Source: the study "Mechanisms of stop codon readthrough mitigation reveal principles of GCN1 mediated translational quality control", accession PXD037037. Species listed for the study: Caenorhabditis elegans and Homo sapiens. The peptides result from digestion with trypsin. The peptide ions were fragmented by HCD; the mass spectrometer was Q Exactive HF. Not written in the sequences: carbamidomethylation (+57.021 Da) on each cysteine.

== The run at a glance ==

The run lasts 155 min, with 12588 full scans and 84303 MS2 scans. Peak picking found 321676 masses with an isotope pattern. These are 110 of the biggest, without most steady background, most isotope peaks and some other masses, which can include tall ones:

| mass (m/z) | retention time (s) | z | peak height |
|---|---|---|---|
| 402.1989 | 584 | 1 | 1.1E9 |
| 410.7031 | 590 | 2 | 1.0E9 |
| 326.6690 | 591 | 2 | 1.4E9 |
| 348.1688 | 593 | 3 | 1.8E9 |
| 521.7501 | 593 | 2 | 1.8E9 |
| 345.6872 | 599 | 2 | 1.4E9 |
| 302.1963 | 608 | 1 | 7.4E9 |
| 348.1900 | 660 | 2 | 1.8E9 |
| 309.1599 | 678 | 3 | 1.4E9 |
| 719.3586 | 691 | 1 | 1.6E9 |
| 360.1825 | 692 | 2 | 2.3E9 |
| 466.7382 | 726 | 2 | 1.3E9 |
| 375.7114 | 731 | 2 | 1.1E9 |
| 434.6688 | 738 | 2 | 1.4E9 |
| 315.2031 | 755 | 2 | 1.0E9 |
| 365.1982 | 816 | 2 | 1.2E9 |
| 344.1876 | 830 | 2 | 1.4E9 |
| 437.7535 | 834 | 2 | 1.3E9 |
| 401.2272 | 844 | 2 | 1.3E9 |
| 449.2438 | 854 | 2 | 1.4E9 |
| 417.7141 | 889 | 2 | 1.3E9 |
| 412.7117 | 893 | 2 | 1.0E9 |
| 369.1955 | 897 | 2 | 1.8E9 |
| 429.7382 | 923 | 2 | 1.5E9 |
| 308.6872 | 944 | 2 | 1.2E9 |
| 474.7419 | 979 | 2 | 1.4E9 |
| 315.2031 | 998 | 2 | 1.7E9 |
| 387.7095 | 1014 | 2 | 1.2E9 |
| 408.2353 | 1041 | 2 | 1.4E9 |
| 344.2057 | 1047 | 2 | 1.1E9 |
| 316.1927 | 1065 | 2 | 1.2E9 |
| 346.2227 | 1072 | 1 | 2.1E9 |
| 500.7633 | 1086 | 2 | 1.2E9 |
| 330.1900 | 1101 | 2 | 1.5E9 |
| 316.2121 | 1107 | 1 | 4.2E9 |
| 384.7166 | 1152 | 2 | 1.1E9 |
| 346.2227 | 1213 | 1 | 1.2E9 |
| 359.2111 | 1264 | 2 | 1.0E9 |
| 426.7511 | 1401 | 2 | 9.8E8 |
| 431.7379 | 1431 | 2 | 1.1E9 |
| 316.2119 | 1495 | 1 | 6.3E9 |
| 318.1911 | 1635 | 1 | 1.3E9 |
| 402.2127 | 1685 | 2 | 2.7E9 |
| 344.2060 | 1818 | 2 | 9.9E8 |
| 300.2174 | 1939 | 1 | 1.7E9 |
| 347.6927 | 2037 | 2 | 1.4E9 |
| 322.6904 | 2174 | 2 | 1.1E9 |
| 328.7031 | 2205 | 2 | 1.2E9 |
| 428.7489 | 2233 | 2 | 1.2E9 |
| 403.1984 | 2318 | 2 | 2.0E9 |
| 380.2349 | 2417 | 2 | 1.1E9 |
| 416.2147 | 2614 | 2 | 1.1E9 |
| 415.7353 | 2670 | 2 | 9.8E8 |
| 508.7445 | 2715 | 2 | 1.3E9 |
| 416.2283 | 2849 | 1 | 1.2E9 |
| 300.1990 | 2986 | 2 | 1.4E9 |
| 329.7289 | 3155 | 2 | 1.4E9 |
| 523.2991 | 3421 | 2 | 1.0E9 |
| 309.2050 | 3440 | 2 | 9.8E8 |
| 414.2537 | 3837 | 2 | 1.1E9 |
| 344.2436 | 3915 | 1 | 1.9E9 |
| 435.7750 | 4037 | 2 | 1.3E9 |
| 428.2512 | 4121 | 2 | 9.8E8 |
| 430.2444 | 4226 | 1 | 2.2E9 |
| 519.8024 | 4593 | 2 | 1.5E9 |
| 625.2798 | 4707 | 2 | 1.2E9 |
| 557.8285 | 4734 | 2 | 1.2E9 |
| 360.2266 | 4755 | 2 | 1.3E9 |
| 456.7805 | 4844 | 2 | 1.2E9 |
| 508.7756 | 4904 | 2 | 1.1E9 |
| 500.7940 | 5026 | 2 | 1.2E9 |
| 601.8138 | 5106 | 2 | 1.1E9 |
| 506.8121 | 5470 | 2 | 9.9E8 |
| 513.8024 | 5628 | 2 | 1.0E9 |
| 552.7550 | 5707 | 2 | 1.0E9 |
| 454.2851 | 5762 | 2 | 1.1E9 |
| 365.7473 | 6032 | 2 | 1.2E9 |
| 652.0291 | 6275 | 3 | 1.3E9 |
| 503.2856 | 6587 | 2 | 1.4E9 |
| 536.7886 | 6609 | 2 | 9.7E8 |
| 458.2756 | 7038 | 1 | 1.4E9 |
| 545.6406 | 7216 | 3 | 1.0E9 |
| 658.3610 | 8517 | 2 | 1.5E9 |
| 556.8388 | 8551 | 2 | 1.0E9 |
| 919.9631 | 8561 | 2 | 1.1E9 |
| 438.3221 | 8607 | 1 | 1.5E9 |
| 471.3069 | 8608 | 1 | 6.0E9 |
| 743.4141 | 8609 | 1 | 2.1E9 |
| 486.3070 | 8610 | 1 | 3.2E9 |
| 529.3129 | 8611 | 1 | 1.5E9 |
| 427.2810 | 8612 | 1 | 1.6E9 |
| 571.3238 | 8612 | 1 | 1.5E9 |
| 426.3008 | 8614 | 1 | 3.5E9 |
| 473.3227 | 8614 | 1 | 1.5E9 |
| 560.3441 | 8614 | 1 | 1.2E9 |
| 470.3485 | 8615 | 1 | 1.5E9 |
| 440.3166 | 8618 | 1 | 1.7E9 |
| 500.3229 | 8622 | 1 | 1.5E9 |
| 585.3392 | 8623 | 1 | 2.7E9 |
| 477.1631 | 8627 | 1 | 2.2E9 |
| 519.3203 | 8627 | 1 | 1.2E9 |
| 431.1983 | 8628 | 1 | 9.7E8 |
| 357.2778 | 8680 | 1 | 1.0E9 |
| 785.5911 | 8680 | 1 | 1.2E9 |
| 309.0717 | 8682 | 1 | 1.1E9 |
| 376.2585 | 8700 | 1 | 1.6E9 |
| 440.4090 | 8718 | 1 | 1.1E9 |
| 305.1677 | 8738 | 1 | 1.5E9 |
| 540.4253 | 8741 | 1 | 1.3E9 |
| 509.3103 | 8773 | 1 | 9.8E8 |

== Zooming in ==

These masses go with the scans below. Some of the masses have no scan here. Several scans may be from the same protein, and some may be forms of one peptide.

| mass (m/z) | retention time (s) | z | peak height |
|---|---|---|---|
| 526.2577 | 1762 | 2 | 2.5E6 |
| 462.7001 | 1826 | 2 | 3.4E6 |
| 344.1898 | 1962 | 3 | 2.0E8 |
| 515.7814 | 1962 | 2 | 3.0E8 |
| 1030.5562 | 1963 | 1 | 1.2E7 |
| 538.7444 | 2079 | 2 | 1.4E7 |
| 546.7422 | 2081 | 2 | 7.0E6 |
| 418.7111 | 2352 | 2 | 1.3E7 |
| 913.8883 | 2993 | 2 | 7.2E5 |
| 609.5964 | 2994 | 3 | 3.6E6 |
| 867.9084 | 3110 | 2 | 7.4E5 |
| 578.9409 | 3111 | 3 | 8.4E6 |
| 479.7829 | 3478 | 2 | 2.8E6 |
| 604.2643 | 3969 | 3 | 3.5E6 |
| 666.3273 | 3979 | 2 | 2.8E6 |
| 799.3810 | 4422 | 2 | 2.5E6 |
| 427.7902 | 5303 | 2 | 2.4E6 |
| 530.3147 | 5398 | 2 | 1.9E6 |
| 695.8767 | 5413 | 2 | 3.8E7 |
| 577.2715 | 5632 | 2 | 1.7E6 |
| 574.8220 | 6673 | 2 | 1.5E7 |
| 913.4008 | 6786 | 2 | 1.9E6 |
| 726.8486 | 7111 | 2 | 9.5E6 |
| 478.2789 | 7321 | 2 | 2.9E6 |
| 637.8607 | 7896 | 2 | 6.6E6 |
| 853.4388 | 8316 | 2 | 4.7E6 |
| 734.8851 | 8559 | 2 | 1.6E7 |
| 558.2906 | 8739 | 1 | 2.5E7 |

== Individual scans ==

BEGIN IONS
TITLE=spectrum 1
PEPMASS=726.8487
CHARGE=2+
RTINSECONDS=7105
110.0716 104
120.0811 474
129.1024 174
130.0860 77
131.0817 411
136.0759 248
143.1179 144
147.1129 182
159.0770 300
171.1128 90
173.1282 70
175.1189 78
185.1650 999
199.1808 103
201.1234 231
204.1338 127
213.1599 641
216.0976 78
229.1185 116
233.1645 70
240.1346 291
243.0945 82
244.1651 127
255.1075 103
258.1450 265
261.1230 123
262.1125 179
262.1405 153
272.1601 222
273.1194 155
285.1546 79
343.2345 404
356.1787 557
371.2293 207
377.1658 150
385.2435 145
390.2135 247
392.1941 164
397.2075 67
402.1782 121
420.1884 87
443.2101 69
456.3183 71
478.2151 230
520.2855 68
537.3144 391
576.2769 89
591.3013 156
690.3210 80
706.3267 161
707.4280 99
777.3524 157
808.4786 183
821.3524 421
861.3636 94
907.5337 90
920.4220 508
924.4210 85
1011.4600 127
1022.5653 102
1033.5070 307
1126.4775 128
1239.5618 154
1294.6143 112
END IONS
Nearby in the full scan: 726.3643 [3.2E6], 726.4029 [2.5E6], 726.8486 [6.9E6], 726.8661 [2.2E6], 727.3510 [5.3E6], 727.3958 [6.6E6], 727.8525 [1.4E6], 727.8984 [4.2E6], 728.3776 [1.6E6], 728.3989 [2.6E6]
Peak identities: y1 at 147.1129, y2 at 262.1405, y3 at 377.1658, y4 at 478.2151, y5 at 591.3013, y6 at 706.3267, y7 at 821.3524, y8 at 920.4220, y9 at 1033.5070, y12 at 1294.6143, b2 at 159.0770, b3 at 216.0976, b4 at 273.1194, b5 at 420.1884, y1-H2O at 129.1024, y1-NH3 at 130.0860, b4-H2O at 255.1075, b5-H2O at 402.1782, a2 at 131.0817, a5 at 392.1941, imm F at 120.0811
Candidates: {"SAGGFLVDDLTDDK": "99%"}
From: Protein irg-7 (irg-7, A0A131MBU3)

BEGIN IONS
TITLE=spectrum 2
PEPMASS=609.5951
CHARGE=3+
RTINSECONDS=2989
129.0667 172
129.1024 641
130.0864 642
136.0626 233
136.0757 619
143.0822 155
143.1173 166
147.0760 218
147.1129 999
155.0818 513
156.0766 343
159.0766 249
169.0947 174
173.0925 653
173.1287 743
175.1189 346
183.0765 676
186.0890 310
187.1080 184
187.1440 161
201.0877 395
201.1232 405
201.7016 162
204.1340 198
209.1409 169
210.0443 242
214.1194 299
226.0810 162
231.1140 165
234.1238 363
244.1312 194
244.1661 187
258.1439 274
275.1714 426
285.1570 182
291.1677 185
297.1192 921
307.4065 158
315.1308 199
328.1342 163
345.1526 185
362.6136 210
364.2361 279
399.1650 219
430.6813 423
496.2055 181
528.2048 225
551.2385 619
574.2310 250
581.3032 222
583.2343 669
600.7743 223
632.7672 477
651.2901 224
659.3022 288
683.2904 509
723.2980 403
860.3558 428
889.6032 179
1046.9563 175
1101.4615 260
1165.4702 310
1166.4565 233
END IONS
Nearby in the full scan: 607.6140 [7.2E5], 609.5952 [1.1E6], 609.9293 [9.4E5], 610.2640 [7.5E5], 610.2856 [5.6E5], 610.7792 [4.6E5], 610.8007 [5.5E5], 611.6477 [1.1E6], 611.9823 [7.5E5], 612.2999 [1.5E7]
Peak identities: y1 at 147.1129, y2 at 275.1714, y6 at 723.2980, y7 at 860.3558, y7²⁺ at 430.6813, y8²⁺ at 496.2055, y10 at 1165.4702, y10²⁺ at 583.2343, y11²⁺ at 632.7672, y12²⁺ at 683.2904, b2 at 201.0877, b3 at 315.1308, y1-H2O at 129.1024, y1-NH3 at 130.0864, y2-NH3 at 258.1439, y6-CH4SO at 659.3022, y10-CH4SO at 1101.4615, y10-CH4SO²⁺ at 551.2385, y10-H2O²⁺ at 574.2310, y12-CH4SO²⁺ at 651.2901, b2-H2O at 183.0765, b3-H2O at 297.1192, a2 at 173.0925, int TV-CO at 173.1287, int AN at 186.0890, int VS at 187.1080, int TV at 201.1232
Candidates: {"EANFTVSSMHGDM(ox)EQK": "99%"}
From: RNA helicase (eif-4a3, Q9BL61)

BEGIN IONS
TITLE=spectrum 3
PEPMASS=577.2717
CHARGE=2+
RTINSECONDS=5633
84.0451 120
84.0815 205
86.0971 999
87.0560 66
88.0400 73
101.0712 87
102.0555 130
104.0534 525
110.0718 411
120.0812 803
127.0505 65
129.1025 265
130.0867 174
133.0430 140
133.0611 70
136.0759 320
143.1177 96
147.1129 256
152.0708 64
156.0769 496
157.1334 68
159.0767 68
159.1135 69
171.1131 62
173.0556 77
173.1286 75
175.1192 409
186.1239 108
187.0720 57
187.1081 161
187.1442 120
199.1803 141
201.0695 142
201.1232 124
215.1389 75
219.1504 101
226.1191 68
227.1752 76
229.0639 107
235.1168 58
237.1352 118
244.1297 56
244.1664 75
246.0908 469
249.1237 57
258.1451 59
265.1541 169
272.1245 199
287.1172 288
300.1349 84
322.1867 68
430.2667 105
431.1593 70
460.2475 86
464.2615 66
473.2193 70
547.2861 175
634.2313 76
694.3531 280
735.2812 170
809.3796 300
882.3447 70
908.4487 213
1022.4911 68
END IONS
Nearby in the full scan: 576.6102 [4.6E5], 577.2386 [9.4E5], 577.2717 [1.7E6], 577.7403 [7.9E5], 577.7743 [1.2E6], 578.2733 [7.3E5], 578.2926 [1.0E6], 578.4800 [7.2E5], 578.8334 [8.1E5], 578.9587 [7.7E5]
Peak identities: y1 at 175.1192, y4 at 460.2475, y5 at 547.2861, y6 at 694.3531, y7 at 809.3796, y8 at 908.4487, y9 at 1022.4911, b2 at 246.0908, b2-NH3 at 229.0639, int GI-CO at 143.1177, int GI at 171.1131, int SGI at 258.1451, imm L/I at 86.0971, imm N at 87.0560, imm D at 88.0400, imm M at 104.0534, imm F at 120.0812
Candidates: {"MNVDFSGIDR": "99%"}
From: Phosphoprotein (CELE_F53A2.3, O45548)

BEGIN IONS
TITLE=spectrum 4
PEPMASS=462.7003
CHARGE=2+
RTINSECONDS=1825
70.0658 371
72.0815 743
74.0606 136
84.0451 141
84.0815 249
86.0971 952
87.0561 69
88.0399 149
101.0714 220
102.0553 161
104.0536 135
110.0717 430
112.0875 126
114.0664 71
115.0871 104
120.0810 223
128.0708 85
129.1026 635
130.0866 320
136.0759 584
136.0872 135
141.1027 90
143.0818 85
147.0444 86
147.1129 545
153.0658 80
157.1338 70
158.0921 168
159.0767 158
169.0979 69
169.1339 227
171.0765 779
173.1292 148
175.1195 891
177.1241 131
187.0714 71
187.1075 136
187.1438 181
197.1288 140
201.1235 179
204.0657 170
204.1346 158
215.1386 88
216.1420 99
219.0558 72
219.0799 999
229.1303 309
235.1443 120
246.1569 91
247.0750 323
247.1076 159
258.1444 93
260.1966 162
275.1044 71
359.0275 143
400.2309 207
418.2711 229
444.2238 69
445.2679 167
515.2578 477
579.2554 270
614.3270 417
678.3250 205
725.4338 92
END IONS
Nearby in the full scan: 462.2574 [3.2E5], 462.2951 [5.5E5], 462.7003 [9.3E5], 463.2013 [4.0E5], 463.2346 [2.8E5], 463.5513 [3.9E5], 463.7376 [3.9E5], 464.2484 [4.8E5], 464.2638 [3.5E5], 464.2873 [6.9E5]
Peak identities: y1 at 175.1195, y2 at 246.1569, y5 at 579.2554, y6 at 678.3250, b2 at 247.0750, y1-NH3 at 158.0921, y2-NH3 at 229.1303, y4-CH4SO at 400.2309, y5-CH4SO at 515.2578, y6-CH4SO at 614.3270, a1 at 88.0399, a2 at 219.0799, imm V at 72.0815, imm M at 104.0536, imm R-NH3 at 112.0875
Candidates: {"DMVDM(ox)AAR": "60%"}
From: Protein irg-7 (irg-7, A0A131MBU3), if the peptide is right

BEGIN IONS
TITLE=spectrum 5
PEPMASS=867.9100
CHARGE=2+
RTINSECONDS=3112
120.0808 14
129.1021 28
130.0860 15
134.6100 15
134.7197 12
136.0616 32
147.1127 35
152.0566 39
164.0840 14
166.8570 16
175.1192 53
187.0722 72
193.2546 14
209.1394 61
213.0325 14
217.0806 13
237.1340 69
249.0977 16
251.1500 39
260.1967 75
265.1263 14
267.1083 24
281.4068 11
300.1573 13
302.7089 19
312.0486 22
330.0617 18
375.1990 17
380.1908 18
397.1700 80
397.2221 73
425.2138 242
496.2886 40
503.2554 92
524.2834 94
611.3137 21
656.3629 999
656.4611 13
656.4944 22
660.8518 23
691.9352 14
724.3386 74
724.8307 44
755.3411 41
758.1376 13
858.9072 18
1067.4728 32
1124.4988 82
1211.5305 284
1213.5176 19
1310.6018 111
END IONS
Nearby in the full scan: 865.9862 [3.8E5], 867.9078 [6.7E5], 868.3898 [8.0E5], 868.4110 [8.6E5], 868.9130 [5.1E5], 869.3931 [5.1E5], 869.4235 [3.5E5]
Peak identities: y1 at 175.1192, y3 at 375.1990, y4 at 503.2554, y10 at 1067.4728, y11 at 1124.4988, y12 at 1211.5305, y13 at 1310.6018, y14²⁺ at 724.3386, b4 at 425.2138, b5 at 524.2834, b6 at 611.3137, a4 at 397.2221, a5 at 496.2886, p-H2O²⁺ at 858.9072, imm F at 120.0808
Candidates: {"SSIHVSGGFTSGDQAER": "99%"}
From: Protein irg-7 (irg-7, A0A131MBU3)

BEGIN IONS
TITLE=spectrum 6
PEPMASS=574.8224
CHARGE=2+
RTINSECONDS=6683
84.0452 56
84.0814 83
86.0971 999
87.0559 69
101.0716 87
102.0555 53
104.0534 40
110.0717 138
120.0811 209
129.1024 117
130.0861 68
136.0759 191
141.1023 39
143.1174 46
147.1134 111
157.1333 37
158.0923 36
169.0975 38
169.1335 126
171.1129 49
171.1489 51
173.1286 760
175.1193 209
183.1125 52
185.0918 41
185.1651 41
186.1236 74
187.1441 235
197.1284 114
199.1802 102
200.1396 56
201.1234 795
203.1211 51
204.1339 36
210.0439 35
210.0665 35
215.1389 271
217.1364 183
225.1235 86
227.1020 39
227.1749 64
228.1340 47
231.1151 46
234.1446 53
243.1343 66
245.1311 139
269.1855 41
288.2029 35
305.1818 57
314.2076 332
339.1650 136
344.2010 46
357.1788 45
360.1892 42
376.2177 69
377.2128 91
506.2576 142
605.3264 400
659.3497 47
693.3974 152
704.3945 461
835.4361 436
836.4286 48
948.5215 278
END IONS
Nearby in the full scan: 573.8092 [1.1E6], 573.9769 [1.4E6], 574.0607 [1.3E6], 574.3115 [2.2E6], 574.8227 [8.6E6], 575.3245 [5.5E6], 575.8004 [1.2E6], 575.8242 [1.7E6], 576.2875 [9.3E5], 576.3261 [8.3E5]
Peak identities: y1 at 175.1193, y3 at 377.2128, y4 at 506.2576, y5 at 605.3264, y6 at 704.3945, y7 at 835.4361, y8 at 948.5215, b2 at 201.1234, b3 at 314.2076, y1-NH3 at 158.0923, y3-NH3 at 360.1892, b2-H2O at 183.1125, a2 at 173.1286, int LL-CO at 199.1802, int MV-CO at 203.1211, int LM-CO at 217.1364, int LL at 227.1749, int MV at 231.1151, int LM at 245.1311, int LMV at 344.2010, imm E-H2O at 84.0452, imm L/I at 86.0971, imm E at 102.0555, imm M at 104.0534
Candidates: {"SLLMVVETTR": "99%"}
From: Protein irg-7 (irg-7, A0A131MBU3)

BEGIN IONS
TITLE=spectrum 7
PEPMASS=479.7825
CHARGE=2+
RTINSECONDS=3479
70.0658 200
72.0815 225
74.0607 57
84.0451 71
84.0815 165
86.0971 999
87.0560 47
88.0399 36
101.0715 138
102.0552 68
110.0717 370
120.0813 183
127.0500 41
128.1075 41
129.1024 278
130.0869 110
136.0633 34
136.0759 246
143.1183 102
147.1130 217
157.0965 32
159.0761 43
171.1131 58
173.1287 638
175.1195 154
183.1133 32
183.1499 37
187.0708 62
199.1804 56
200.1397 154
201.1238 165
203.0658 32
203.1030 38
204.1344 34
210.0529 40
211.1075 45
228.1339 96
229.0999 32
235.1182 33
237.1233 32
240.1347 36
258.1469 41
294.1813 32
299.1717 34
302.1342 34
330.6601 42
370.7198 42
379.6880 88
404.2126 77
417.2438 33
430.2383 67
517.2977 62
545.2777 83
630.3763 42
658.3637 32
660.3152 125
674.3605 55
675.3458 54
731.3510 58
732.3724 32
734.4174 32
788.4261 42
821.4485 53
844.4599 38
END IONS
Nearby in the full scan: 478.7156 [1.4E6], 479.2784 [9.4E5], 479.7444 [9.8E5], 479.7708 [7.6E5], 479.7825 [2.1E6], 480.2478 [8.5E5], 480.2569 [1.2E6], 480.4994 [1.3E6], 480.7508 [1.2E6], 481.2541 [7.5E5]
Peak identities: y1 at 147.1130, y3 at 404.2126, y4 at 517.2977, y5 at 630.3763, b2 at 258.1469, y1-H2O at 129.1024, y1-NH3 at 130.0869, b2-H2O at 240.1347, imm E-H2O at 84.0451, imm K-NH3 at 84.0815, imm L/I at 86.0971, imm Q at 101.0715, imm E at 102.0552
Candidates: {"KEALLQEK": "40%", "KEAILQEK": "40%"}
From: Kinesin-like protein KIF27 (KIF27, Q86VH2, Homo sapiens) (or a close relative), if the peptide is right

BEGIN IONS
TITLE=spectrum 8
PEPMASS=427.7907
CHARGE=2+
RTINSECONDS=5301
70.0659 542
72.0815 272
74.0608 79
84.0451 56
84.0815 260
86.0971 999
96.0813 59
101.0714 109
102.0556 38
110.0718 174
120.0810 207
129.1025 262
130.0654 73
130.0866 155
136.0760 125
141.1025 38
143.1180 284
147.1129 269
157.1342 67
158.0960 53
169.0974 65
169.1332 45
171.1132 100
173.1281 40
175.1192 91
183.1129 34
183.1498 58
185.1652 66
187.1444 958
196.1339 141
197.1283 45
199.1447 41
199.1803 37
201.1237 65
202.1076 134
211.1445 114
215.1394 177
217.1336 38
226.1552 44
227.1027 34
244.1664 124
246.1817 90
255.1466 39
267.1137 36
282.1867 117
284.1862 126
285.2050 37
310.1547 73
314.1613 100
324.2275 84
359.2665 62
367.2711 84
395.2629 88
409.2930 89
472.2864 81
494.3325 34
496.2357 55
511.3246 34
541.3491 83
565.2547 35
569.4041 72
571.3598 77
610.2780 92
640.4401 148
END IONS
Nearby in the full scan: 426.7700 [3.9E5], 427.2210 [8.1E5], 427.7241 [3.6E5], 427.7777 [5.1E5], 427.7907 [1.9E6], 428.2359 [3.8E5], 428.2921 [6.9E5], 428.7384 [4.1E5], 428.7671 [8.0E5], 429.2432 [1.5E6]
Peak identities: y1 at 147.1129, y2 at 246.1817, y3 at 359.2665, y5 at 569.4041, y5²⁺ at 285.2050, y6 at 640.4401, b2 at 215.1394, y1-H2O at 129.1025, y1-NH3 at 130.0866, b2-H2O at 197.1283, a1 at 74.0608, a2 at 187.1444, int AP-CO at 141.1025, int AP at 169.0974, int PL-CO at 183.1498, int PL at 211.1445, int PLI at 324.2275, int IAPL at 395.2629, imm P at 70.0659, imm V at 72.0815, imm K-NH3 at 84.0815, imm L/I at 86.0971
Candidates: {"TIAPLIVK": "75%"}
From: TOG domain-containing protein (CELE_F54A3.2, Q9N4J7), if the peptide is right

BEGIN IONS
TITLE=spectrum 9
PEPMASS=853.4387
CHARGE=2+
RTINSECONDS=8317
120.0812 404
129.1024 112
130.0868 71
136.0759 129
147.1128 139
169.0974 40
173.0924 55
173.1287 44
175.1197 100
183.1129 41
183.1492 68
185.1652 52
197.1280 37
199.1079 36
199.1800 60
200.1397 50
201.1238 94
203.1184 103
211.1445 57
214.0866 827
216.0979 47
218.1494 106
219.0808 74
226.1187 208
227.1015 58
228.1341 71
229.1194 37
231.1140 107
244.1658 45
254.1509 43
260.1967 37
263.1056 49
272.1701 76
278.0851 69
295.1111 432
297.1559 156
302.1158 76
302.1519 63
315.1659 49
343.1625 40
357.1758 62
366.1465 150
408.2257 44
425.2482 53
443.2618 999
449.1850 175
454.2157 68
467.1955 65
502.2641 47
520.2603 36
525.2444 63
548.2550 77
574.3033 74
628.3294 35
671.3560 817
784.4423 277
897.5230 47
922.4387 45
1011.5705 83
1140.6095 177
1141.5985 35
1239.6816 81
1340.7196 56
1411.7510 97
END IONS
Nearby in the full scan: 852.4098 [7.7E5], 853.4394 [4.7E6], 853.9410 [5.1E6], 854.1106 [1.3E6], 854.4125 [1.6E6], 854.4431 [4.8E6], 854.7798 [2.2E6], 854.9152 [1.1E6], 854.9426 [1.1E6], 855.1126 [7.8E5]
Peak identities: y1 at 147.1128, y2 at 218.1494, y4 at 443.2618, y5 at 574.3033, y6 at 671.3560, y7 at 784.4423, y8 at 897.5230, y9 at 1011.5705, y10 at 1140.6095, y11 at 1239.6816, y12 at 1340.7196, y13 at 1411.7510, b2 at 295.1111, b3 at 366.1465, b4 at 467.1955, b8 at 922.4387, y1-H2O at 129.1024, y1-NH3 at 130.0868, y2-H2O at 200.1397, y2-NH3 at 201.1238, y4-H2O at 425.2482, b2-CH4SO at 231.1140, b3-CH4SO at 302.1519, b4-H2O at 449.1850, b5-CH4SO at 502.2641, b5-H2O at 548.2550, int AT at 173.0924, int LP-CO at 183.1492, int LP at 211.1445, int M(ox)A at 219.0808, int PQ at 226.1187, int NI at 228.1341, int VE at 229.1194, int PQA at 297.1559, int VEN at 343.1625, int ENI at 357.1758, int PMPQ at 454.2157, imm F at 120.0812
Candidates: {"FM(ox)ATVENILPMPQAK": "99%"}
From: Protein irg-7 (irg-7, A0A131MBU3)

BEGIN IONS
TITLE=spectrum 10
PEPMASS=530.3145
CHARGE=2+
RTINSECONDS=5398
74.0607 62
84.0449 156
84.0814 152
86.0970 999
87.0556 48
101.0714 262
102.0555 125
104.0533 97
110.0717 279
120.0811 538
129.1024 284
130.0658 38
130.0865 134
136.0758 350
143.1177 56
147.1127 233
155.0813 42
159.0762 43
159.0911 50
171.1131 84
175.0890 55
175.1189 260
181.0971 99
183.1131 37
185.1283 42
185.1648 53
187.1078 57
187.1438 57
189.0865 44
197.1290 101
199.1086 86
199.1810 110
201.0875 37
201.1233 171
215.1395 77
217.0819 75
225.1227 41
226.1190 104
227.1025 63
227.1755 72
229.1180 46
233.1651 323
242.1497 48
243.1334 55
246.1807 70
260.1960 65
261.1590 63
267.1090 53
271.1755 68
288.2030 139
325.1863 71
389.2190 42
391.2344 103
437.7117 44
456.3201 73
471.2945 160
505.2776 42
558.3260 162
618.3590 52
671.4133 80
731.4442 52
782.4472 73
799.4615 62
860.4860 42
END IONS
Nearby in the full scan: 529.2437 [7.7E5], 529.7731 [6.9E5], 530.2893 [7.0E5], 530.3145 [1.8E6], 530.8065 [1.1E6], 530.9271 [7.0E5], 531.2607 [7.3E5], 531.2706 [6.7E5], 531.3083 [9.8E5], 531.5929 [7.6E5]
Peak identities: y1 at 147.1127, y2 at 246.1807, y4 at 471.2945, y5 at 558.3260, y6 at 671.4133, y7 at 799.4615, b2 at 261.1590, b3 at 389.2190, y1-H2O at 129.1024, y1-NH3 at 130.0865, y7-NH3 at 782.4472, y7-H2O²⁺ at 391.2344, a2 at 233.1651, int PQV at 325.1863, imm Q-NH3 at 84.0449, imm K-NH3 at 84.0814, imm L/I at 86.0970, imm Q at 101.0714, imm F at 120.0811
Candidates: {"FLQISPQVK": "95%"}
From: Carbohydrate kinase PfkB domain-containing protein (CELE_T24C12.3, Q22721)

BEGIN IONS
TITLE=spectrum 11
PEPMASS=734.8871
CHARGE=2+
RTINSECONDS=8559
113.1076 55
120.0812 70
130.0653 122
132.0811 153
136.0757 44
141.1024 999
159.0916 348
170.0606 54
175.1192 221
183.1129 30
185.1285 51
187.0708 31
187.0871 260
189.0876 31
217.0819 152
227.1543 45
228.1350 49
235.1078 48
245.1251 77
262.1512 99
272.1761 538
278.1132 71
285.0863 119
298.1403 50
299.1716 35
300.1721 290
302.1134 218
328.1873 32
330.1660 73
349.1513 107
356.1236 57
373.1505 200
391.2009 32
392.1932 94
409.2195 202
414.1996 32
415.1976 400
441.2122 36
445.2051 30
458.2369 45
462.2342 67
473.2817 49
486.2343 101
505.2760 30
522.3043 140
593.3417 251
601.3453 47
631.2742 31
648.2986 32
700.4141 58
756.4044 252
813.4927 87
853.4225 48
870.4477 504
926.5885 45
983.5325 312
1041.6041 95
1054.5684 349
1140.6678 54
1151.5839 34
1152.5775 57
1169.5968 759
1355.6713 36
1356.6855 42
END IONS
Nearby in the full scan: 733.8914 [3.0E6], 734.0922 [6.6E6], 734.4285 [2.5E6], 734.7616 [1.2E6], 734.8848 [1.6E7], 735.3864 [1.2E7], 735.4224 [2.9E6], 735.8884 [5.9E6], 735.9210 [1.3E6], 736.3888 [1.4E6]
Peak identities: y1 at 175.1192, y2 at 262.1512, y3 at 409.2195, y4 at 522.3043, y5 at 593.3417, y6 at 756.4044, y7 at 870.4477, y8 at 983.5325, y9 at 1054.5684, y10 at 1169.5968, y11 at 1355.6713, b2 at 300.1721, b3 at 415.1976, b4 at 486.2343, y2-NH3 at 245.1251, y3-NH3 at 392.1932, y4-NH3 at 505.2760, y7-NH3 at 853.4225, y10-H2O at 1151.5839, y10-NH3 at 1152.5775, a2 at 272.1761, a4 at 458.2369, int AL at 185.1285, int DA at 187.0708, int LN at 228.1350, int YA at 235.1078, int NY at 278.1132, int ALN at 299.1716, int WD at 302.1134, int NYA at 349.1513, int WDA at 373.1505, int LNY at 391.2009, int DALN at 414.1996, int ALNY at 462.2342, imm F at 120.0812, imm Y at 136.0757, imm W at 159.0916, y11 M+1 at 1356.6855
Candidates: {"LWDALNYAIFSR": "99%"}
From: Protein irg-7 (irg-7, A0A131MBU3)

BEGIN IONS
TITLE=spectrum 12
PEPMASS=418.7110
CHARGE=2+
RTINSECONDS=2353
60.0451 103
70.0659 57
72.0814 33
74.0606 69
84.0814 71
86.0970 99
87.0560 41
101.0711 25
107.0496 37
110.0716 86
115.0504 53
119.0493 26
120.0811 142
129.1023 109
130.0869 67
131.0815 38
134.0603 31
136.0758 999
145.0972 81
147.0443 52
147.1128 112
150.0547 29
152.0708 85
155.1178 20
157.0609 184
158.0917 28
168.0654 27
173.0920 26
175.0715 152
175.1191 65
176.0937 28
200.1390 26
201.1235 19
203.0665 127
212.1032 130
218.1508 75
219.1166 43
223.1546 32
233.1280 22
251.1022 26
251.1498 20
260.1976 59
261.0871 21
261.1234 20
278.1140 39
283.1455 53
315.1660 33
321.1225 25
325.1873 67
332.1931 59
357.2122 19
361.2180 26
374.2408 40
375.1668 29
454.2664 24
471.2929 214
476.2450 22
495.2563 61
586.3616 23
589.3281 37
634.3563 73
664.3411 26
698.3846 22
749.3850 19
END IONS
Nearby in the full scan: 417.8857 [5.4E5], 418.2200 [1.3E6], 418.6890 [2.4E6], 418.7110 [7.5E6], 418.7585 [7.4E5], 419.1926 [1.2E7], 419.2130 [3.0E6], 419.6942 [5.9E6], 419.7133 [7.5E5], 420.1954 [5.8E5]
Peak identities: y1 at 147.1128, y2 at 260.1976, y3 at 374.2408, y4 at 471.2929, y5 at 634.3563, y6 at 749.3850, b2 at 203.0665, y1-H2O at 129.1023, y1-NH3 at 130.0869, y3-NH3 at 357.2122, y4-NH3 at 454.2664, a1 at 60.0451, a2 at 175.0715, int PN at 212.1032, int YP-CO at 233.1280, int YP at 261.1234, int PNL at 325.1873, int YPN at 375.1668, imm P at 70.0659, imm K-NH3 at 84.0814, imm L/I at 86.0970, imm N at 87.0560, imm Y at 136.0758
Candidates: {"SDYPNLK": "99%"}
From: Protein irg-7 (irg-7, A0A131MBU3)

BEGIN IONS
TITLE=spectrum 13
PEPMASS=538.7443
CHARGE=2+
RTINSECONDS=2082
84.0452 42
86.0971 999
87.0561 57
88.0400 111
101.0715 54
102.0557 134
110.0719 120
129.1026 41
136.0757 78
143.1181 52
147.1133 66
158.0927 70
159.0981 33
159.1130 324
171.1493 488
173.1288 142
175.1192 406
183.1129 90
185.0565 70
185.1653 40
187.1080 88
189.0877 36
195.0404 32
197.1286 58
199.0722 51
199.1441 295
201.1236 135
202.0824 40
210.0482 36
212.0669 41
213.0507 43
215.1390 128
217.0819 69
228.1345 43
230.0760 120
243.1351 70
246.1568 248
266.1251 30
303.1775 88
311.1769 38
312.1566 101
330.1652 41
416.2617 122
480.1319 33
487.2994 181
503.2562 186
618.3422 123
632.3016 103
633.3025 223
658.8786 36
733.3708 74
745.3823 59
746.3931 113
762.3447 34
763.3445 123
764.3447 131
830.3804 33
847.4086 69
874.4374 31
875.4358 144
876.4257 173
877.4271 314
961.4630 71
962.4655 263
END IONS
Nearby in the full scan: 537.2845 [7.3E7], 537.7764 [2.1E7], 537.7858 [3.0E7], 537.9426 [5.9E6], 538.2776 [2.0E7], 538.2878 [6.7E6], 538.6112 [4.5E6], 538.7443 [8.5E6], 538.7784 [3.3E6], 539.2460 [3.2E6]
Peak identities: y1 at 175.1192, y2 at 303.1775, y3 at 416.2617, y4 at 487.2994, y5 at 618.3422, y6 at 733.3708, y7 at 847.4086, y8 at 961.4630, b2 at 230.0760, y1-NH3 at 158.0927, y7-NH3 at 830.3804, b2-H2O at 212.0669, b2-NH3 at 213.0507, a1 at 88.0400, a2 at 202.0824, imm Q-NH3 at 84.0452, imm L/I at 86.0971, imm N at 87.0561, imm Q at 101.0715
Candidates: {"DNNDMALQR": "99%"}
From: Protein irg-7 (irg-7, A0A131MBU3)
Probably co-isolated: ISEIEAQER, 2+, precursor 537.78. Ions: b2 at 201.1236, b3 at 330.1652, y4 at 503.2562, y5 at 632.3016, y6 at 745.3823

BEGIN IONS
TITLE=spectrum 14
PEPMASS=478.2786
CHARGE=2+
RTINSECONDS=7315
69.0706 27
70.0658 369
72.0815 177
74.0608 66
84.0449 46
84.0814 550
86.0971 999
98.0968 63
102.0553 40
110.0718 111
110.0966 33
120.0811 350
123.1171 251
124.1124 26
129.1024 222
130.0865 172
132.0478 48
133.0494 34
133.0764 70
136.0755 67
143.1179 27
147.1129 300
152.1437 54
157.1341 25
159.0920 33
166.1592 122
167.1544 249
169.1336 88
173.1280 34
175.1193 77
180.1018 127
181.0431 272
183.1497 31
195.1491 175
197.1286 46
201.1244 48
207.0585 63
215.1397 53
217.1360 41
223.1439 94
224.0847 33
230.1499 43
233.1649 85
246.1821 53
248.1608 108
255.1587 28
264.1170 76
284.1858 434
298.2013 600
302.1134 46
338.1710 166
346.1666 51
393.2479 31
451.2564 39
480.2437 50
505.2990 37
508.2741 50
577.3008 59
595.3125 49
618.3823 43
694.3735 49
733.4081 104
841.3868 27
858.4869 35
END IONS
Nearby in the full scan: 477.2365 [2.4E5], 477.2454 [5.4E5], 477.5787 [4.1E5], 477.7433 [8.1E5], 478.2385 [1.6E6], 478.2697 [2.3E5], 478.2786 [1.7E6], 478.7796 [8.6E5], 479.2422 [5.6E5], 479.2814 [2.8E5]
Peak identities: no assignments
Candidates: unassigned

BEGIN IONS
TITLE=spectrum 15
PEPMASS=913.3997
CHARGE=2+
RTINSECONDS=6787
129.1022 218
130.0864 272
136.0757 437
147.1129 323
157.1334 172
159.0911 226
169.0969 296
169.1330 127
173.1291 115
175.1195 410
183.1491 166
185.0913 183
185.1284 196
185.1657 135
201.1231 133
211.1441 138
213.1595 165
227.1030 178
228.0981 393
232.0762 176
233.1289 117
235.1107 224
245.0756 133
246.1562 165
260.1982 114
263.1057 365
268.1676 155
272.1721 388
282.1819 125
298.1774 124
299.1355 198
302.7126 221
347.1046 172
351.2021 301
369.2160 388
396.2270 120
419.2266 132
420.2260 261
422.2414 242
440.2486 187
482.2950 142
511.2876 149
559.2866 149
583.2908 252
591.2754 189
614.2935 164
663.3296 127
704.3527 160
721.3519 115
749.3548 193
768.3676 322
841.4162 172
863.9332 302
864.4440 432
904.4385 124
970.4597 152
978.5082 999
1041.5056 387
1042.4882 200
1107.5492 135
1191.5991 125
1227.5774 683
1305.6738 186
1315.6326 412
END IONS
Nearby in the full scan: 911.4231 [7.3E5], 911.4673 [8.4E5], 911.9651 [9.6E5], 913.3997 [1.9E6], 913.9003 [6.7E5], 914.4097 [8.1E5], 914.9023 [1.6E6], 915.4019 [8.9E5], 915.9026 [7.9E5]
Peak identities: y1 at 147.1129, y2 at 260.1982, y3 at 420.2260, y4 at 583.2908, y6 at 768.3676, y8 at 978.5082, y9 at 1107.5492, b2 at 232.0762, b3 at 347.1046, y1-H2O at 129.1022, y1-NH3 at 130.0864, y7-NH3 at 864.4440, int PIG at 268.1676, int PIGQ at 396.2270, int PIGQY at 559.2866, imm Y at 136.0757, imm W at 159.0911
Candidates: {"ACDEGWEPIGQYCIK": "99%"}
From: Protein irg-7 (irg-7, A0A131MBU3)

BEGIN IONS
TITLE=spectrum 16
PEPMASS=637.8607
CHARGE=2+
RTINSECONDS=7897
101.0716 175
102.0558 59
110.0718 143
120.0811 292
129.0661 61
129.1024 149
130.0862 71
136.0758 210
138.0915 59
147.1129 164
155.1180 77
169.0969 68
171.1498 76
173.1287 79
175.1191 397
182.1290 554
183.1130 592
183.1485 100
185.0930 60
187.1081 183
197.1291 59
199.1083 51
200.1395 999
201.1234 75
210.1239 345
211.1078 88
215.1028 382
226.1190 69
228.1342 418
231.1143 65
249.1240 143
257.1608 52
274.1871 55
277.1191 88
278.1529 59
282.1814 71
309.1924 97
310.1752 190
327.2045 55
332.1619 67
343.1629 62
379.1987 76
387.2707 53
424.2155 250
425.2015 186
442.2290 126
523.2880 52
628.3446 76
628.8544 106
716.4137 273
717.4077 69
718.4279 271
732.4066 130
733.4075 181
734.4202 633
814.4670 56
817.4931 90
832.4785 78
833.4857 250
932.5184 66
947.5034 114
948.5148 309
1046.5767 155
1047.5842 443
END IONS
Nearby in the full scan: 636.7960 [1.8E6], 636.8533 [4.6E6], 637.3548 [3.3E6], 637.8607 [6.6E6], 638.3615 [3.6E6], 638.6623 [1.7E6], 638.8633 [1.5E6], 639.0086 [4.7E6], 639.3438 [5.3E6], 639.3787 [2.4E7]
Peak identities: y1 at 175.1191, y2 at 274.1871, y3 at 387.2707, y6 at 734.4202, y7 at 833.4857, y8 at 948.5148, y9 at 1047.5842, b2 at 228.1342, b3 at 327.2045, b4 at 442.2290, y2-NH3 at 257.1608, y6-H2O at 716.4137, b2-H2O at 210.1239, b2-NH3 at 211.1078, b3-H2O at 309.1924, b3-NH3 at 310.1752, b4-H2O at 424.2155, b4-NH3 at 425.2015, b5-H2O at 523.2880, a1 at 101.0716, a2 at 200.1395, p-H2O²⁺ at 628.8544, int VD-CO at 187.1081, int VD at 215.1028, imm F at 120.0811
Candidates: {"QVVDVP(ox)SFIVR": "70%"}
From: Small ribosomal subunit protein uS4 (rps-9, Q20228), if the peptide is right

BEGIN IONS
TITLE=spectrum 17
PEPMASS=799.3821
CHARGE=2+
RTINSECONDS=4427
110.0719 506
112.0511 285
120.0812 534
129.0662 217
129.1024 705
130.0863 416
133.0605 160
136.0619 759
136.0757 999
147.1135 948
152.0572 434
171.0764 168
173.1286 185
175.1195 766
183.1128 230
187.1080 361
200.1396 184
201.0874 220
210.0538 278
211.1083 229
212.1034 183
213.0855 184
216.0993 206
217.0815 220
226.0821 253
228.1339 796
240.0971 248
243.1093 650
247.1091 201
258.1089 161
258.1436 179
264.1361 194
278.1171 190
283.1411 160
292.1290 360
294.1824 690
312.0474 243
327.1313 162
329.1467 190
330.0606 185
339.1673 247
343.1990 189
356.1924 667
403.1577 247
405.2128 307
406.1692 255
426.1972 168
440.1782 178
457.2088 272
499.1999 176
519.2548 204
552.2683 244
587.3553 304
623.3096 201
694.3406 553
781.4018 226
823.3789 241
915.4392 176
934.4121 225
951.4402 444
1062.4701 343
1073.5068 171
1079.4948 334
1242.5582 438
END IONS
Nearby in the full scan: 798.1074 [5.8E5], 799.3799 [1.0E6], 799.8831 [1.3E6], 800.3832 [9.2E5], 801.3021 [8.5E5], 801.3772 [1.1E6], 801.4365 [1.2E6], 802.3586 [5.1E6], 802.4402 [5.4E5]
Peak identities: y1 at 147.1135, y2 at 294.1824, y4 at 552.2683, y5 at 623.3096, y6 at 694.3406, y7 at 823.3789, y8 at 951.4402, y9 at 1079.4948, y10 at 1242.5582, b2 at 228.1339, b3 at 356.1924, b4 at 519.2548, y1-H2O at 129.1024, y1-NH3 at 130.0863, y3-H2O at 405.2128, y8-NH3 at 934.4121, y9-NH3 at 1062.4701, b2-NH3 at 211.1083, b3-NH3 at 339.1673, a2 at 200.1396, int EA at 201.0874, int QE-H2O at 240.0971, int NQ at 243.1093, int QE at 258.1089, int QY-CO at 264.1361, int QY at 292.1290, int QEA at 329.1467, int NQY at 406.1692, imm F at 120.0812, imm Y at 136.0757
Candidates: {"INQYQQEAAEEFK": "99%"}
From: TOG domain-containing protein (CELE_F54A3.2, Q9N4J7)

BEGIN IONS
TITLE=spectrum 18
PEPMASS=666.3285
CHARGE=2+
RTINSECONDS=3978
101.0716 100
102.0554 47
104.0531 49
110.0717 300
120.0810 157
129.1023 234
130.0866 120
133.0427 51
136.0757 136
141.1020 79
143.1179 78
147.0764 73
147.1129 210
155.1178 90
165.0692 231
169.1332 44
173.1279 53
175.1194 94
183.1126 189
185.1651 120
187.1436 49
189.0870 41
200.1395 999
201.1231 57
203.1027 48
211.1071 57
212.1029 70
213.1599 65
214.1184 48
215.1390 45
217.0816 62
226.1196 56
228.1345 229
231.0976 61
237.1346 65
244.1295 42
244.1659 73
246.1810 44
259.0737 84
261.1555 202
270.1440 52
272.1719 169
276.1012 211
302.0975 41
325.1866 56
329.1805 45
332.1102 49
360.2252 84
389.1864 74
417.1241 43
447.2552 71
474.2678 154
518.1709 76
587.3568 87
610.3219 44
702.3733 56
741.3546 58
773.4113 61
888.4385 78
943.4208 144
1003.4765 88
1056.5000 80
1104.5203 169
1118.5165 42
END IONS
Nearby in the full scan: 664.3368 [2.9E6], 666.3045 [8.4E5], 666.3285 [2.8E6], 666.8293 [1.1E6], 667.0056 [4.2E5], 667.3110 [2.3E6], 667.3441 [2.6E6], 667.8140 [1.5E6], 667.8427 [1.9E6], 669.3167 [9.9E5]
Peak identities: y1 at 147.1129, y2 at 261.1555, y3 at 360.2252, y4 at 474.2678, y5 at 587.3568, y6 at 702.3733, y7 at 773.4113, y8 at 888.4385, y9 at 1003.4765, y10 at 1104.5203, b2 at 228.1345, b3 at 329.1805, y1-H2O at 129.1023, y1-NH3 at 130.0866, y2-NH3 at 244.1295, b2-NH3 at 211.1071, a2 at 200.1395, int DDA at 302.0975, int TDD at 332.1102, int DDAD at 417.1241
Candidates: {"NLTDDADINVNK": "99%"}
From: Phosphoprotein (CELE_F53A2.3, O45548)

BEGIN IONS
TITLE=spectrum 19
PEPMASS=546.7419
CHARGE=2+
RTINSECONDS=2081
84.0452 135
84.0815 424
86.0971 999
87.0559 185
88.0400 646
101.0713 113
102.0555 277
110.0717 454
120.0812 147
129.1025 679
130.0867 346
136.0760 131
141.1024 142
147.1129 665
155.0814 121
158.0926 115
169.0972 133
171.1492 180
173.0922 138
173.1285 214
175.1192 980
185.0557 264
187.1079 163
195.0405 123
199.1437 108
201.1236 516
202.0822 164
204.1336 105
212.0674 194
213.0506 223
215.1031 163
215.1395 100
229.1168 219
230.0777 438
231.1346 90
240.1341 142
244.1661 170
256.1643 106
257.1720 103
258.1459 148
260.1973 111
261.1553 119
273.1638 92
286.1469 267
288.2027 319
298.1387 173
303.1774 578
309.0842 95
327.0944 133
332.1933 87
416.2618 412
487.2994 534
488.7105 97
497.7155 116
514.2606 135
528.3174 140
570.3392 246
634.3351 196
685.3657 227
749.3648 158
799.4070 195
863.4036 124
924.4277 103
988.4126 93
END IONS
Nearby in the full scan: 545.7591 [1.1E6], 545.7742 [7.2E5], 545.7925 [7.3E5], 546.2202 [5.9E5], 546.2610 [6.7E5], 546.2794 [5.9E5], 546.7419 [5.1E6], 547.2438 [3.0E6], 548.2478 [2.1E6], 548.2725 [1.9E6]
Against scan 13, the neutral mass is about 16.00 Da heavier. The peaks in common include that scan's b2, y1, y2, y3 and y4. Shifted by that mass: that scan's y5 to 634.3351, y6 to 749.3648, y7 to 863.4036.
Peak identities: y1 at 175.1192, y2 at 303.1774, y3 at 416.2618, y4 at 487.2994, y5 at 634.3351, y6 at 749.3648, y7 at 863.4036, b2 at 230.0777, y1-NH3 at 158.0926, y5-CH4SO at 570.3392, y6-CH4SO at 685.3657, y7-CH4SO at 799.4070, b2-H2O at 212.0674, b2-NH3 at 213.0506, b3-NH3 at 327.0944, a1 at 88.0400, a2 at 202.0822, imm Q-NH3 at 84.0452, imm L/I at 86.0971, imm N at 87.0559, imm Q at 101.0713
Candidates: {"DNNDM(ox)ALQR": "99%"}
From: Protein irg-7 (irg-7, A0A131MBU3)

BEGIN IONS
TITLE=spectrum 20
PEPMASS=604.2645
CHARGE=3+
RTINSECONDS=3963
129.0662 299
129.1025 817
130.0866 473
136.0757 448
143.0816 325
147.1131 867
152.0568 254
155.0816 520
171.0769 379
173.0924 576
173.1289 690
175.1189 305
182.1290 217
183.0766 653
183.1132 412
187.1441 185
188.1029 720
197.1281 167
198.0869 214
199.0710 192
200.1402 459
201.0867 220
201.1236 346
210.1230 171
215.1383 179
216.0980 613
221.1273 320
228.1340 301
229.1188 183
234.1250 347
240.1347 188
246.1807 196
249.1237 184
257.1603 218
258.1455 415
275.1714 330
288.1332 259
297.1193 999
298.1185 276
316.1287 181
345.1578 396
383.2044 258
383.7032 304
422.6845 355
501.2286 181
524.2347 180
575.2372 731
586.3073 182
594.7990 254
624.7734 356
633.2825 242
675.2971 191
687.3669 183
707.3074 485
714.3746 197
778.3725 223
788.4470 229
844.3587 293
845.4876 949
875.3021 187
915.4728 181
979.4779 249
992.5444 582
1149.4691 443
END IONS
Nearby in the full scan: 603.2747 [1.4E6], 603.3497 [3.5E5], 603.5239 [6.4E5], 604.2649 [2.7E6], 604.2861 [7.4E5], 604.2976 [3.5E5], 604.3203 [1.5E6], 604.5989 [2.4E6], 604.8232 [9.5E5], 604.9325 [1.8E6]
Relative to scan 2, the neutral mass is about 15.99 Da lighter. The peaks in common include that scan's b2, y1 and y2. Moved by the same mass, divided by the ion's charge: scan 2's y6 to 707.3074, y7 to 844.3587, y7²⁺ to 422.6845, y10 to 1149.4691, y10²⁺ to 575.2372.
Peak identities: y1 at 147.1131, y2 at 275.1714, y6 at 707.3074, y7 at 844.3587, y7²⁺ at 422.6845, y10 at 1149.4691, y10²⁺ at 575.2372, y11²⁺ at 624.7734, y12²⁺ at 675.2971, b2 at 201.0867, y1-H2O at 129.1025, y1-NH3 at 130.0866, y2-H2O at 257.1603, y2-NH3 at 258.1455, b2-H2O at 183.0766, b3-H2O at 297.1193, a2 at 173.0924
Candidates: {"EANFTVSSMHGDMEQK": "99%"}
From: RNA helicase (eif-4a3, Q9BL61)

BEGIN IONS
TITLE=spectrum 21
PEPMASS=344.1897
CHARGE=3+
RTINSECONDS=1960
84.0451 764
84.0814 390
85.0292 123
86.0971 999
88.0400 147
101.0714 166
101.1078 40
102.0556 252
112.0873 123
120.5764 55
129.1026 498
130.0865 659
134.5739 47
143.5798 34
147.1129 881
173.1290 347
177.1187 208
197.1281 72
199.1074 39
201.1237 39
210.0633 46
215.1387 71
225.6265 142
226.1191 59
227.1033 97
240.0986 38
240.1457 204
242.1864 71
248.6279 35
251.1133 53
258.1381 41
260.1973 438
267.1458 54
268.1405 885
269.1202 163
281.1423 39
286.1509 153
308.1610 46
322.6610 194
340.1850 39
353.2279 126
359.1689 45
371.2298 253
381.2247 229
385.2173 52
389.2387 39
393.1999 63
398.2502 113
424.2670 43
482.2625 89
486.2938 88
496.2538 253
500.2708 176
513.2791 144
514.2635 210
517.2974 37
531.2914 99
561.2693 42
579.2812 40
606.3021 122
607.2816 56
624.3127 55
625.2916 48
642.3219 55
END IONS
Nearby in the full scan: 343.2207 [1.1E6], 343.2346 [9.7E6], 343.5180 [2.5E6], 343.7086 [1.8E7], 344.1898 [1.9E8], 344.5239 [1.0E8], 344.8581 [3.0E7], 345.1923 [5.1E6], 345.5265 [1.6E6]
Peak identities: y1 at 147.1129, y2 at 260.1973, y3 at 389.2387, y4 at 517.2974, b2 at 286.1509, b2²⁺ at 143.5798, b4 at 514.2635, b5 at 642.3219, y1-H2O at 129.1026, y1-NH3 at 130.0865, y2-H2O at 242.1864, y3-H2O at 371.2298, y4-NH3 at 500.2708, b2-H2O at 268.1405, b2-H2O²⁺ at 134.5739, b3-H2O at 381.2247, b4-H2O at 496.2538, b4-H2O²⁺ at 248.6279, b5-H2O at 624.3127, b5-NH3 at 625.2916, a1 at 102.0556, int RLD at 385.2173, int RLDQ at 513.2791, imm E-H2O at 84.0451, imm K-NH3 at 84.0814, imm L/I at 86.0971, imm D at 88.0400, imm Q at 101.0714, imm K at 101.1078, imm R-NH3 at 112.0873
Candidates: {"ERLDQELK": "99%"}
From: Small ribosomal subunit protein uS4 (rps-9, Q20228)

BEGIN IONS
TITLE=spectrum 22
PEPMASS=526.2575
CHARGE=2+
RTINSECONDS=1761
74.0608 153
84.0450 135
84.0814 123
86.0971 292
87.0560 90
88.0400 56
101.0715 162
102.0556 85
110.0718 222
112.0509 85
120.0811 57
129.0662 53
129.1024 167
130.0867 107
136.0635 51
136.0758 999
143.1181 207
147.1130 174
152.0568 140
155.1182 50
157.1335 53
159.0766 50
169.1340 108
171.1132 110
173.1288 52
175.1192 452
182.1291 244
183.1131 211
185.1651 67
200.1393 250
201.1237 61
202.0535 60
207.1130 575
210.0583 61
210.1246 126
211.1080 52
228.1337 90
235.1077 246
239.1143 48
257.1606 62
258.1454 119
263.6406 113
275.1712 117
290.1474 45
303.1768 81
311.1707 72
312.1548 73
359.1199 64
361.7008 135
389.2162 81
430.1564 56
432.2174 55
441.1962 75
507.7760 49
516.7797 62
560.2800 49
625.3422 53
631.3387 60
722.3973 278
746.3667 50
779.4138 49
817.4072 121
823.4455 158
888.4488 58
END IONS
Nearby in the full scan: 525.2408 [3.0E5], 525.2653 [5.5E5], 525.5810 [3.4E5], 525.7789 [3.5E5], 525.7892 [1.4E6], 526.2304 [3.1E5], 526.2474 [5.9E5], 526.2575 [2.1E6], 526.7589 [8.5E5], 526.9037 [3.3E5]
Peak identities: y1 at 147.1130, y2 at 275.1712, y6 at 631.3387, y7 at 746.3667, y8 at 817.4072, y9 at 888.4488, b2 at 235.1077, y1-H2O at 129.1024, y1-NH3 at 130.0867, y2-H2O at 257.1606, y2-NH3 at 258.1454, a2 at 207.1130, int ADGD at 359.1199, imm Q-NH3 at 84.0450, imm K-NH3 at 84.0814, imm L/I at 86.0971, imm D at 88.0400, imm Q at 101.0715, imm Y at 136.0758
Candidates: {"YAADGDAIQK": "99%"}
From: Carbohydrate kinase PfkB domain-containing protein (CELE_T24C12.3, Q22721)
Probably co-isolated: QVTPVHVDR, 2+, precursor 525.79. Ions: y1 at 175.1192, b2 at 228.1337, y2 at 290.1474, y3 at 389.2162, y5 at 625.3422, y6 at 722.3973, y7 at 823.4455

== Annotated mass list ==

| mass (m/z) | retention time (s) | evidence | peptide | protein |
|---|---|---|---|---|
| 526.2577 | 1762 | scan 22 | YAADGDAIQK | Carbohydrate kinase PfkB domain-containing protein (Q22721) |
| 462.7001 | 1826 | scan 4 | DMVDM(ox)AAR (uncertain) | irg-7, if the peptide is right |
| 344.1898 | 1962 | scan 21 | ERLDQELK | rps-9 |
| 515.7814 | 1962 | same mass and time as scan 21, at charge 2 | ERLDQELK | rps-9 |
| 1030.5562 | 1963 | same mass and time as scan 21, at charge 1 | ERLDQELK | rps-9 |
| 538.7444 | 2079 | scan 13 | DNNDMALQR | irg-7 |
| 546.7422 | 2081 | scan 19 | DNNDM(ox)ALQR | irg-7 |
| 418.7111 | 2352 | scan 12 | SDYPNLK | irg-7 |
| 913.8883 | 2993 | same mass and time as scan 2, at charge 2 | EANFTVSSMHGDM(ox)EQK | eif-4a3 |
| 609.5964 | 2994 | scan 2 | EANFTVSSMHGDM(ox)EQK | eif-4a3 |
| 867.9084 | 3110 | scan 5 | SSIHVSGGFTSGDQAER | irg-7 |
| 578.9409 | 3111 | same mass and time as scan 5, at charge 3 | SSIHVSGGFTSGDQAER | irg-7 |
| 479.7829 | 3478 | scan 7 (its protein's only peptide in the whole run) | KEALLQEK (only a guess) | KIF27 (or a close relative), if the peptide is right (rests on one peptide) |
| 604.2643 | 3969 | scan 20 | EANFTVSSMHGDMEQK | eif-4a3 |
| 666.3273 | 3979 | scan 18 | NLTDDADINVNK | Phosphoprotein (O45548) |
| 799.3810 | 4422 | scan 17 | INQYQQEAAEEFK | TOG domain-containing protein (Q9N4J7) |
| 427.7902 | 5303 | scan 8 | TIAPLIVK (uncertain) | TOG domain-containing protein (Q9N4J7), if the peptide is right |
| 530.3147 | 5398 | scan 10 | FLQISPQVK | Carbohydrate kinase PfkB domain-containing protein (Q22721) |
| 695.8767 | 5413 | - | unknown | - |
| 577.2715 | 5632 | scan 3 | MNVDFSGIDR | Phosphoprotein (O45548) |
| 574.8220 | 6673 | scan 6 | SLLMVVETTR | irg-7 |
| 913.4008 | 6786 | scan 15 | ACDEGWEPIGQYCIK | irg-7 |
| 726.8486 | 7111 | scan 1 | SAGGFLVDDLTDDK | irg-7 |
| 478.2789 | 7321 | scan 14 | unknown | - |
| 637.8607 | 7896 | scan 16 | QVVDVP(ox)SFIVR (uncertain) | rps-9, if the peptide is right |
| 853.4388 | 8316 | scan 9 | FM(ox)ATVENILPMPQAK | irg-7 |
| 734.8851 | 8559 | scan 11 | LWDALNYAIFSR | irg-7 |
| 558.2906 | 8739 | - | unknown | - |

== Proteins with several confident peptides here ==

- Scans 1, 5, 6, 9, 11, 12, 13, 15 and 19: 8 peptides of Protein irg-7 (irg-7, A0A131MBU3). These scans cover residues 210-233, 817-825, 1000-1011, 1180-1209, 1214-1227 and 1551-1560 of its 2217 residues. Scan 4 may belong here too.
- Scans 3 and 18: 2 peptides of Phosphoprotein (CELE_F53A2.3, O45548). These scans cover residues 124-133 and 194-205 of its 321 residues.
- Scans 10 and 22: 2 peptides of Carbohydrate kinase PfkB domain-containing protein (CELE_T24C12.3, Q22721). These scans cover residues 15-23 and 246-255 of its 651 residues.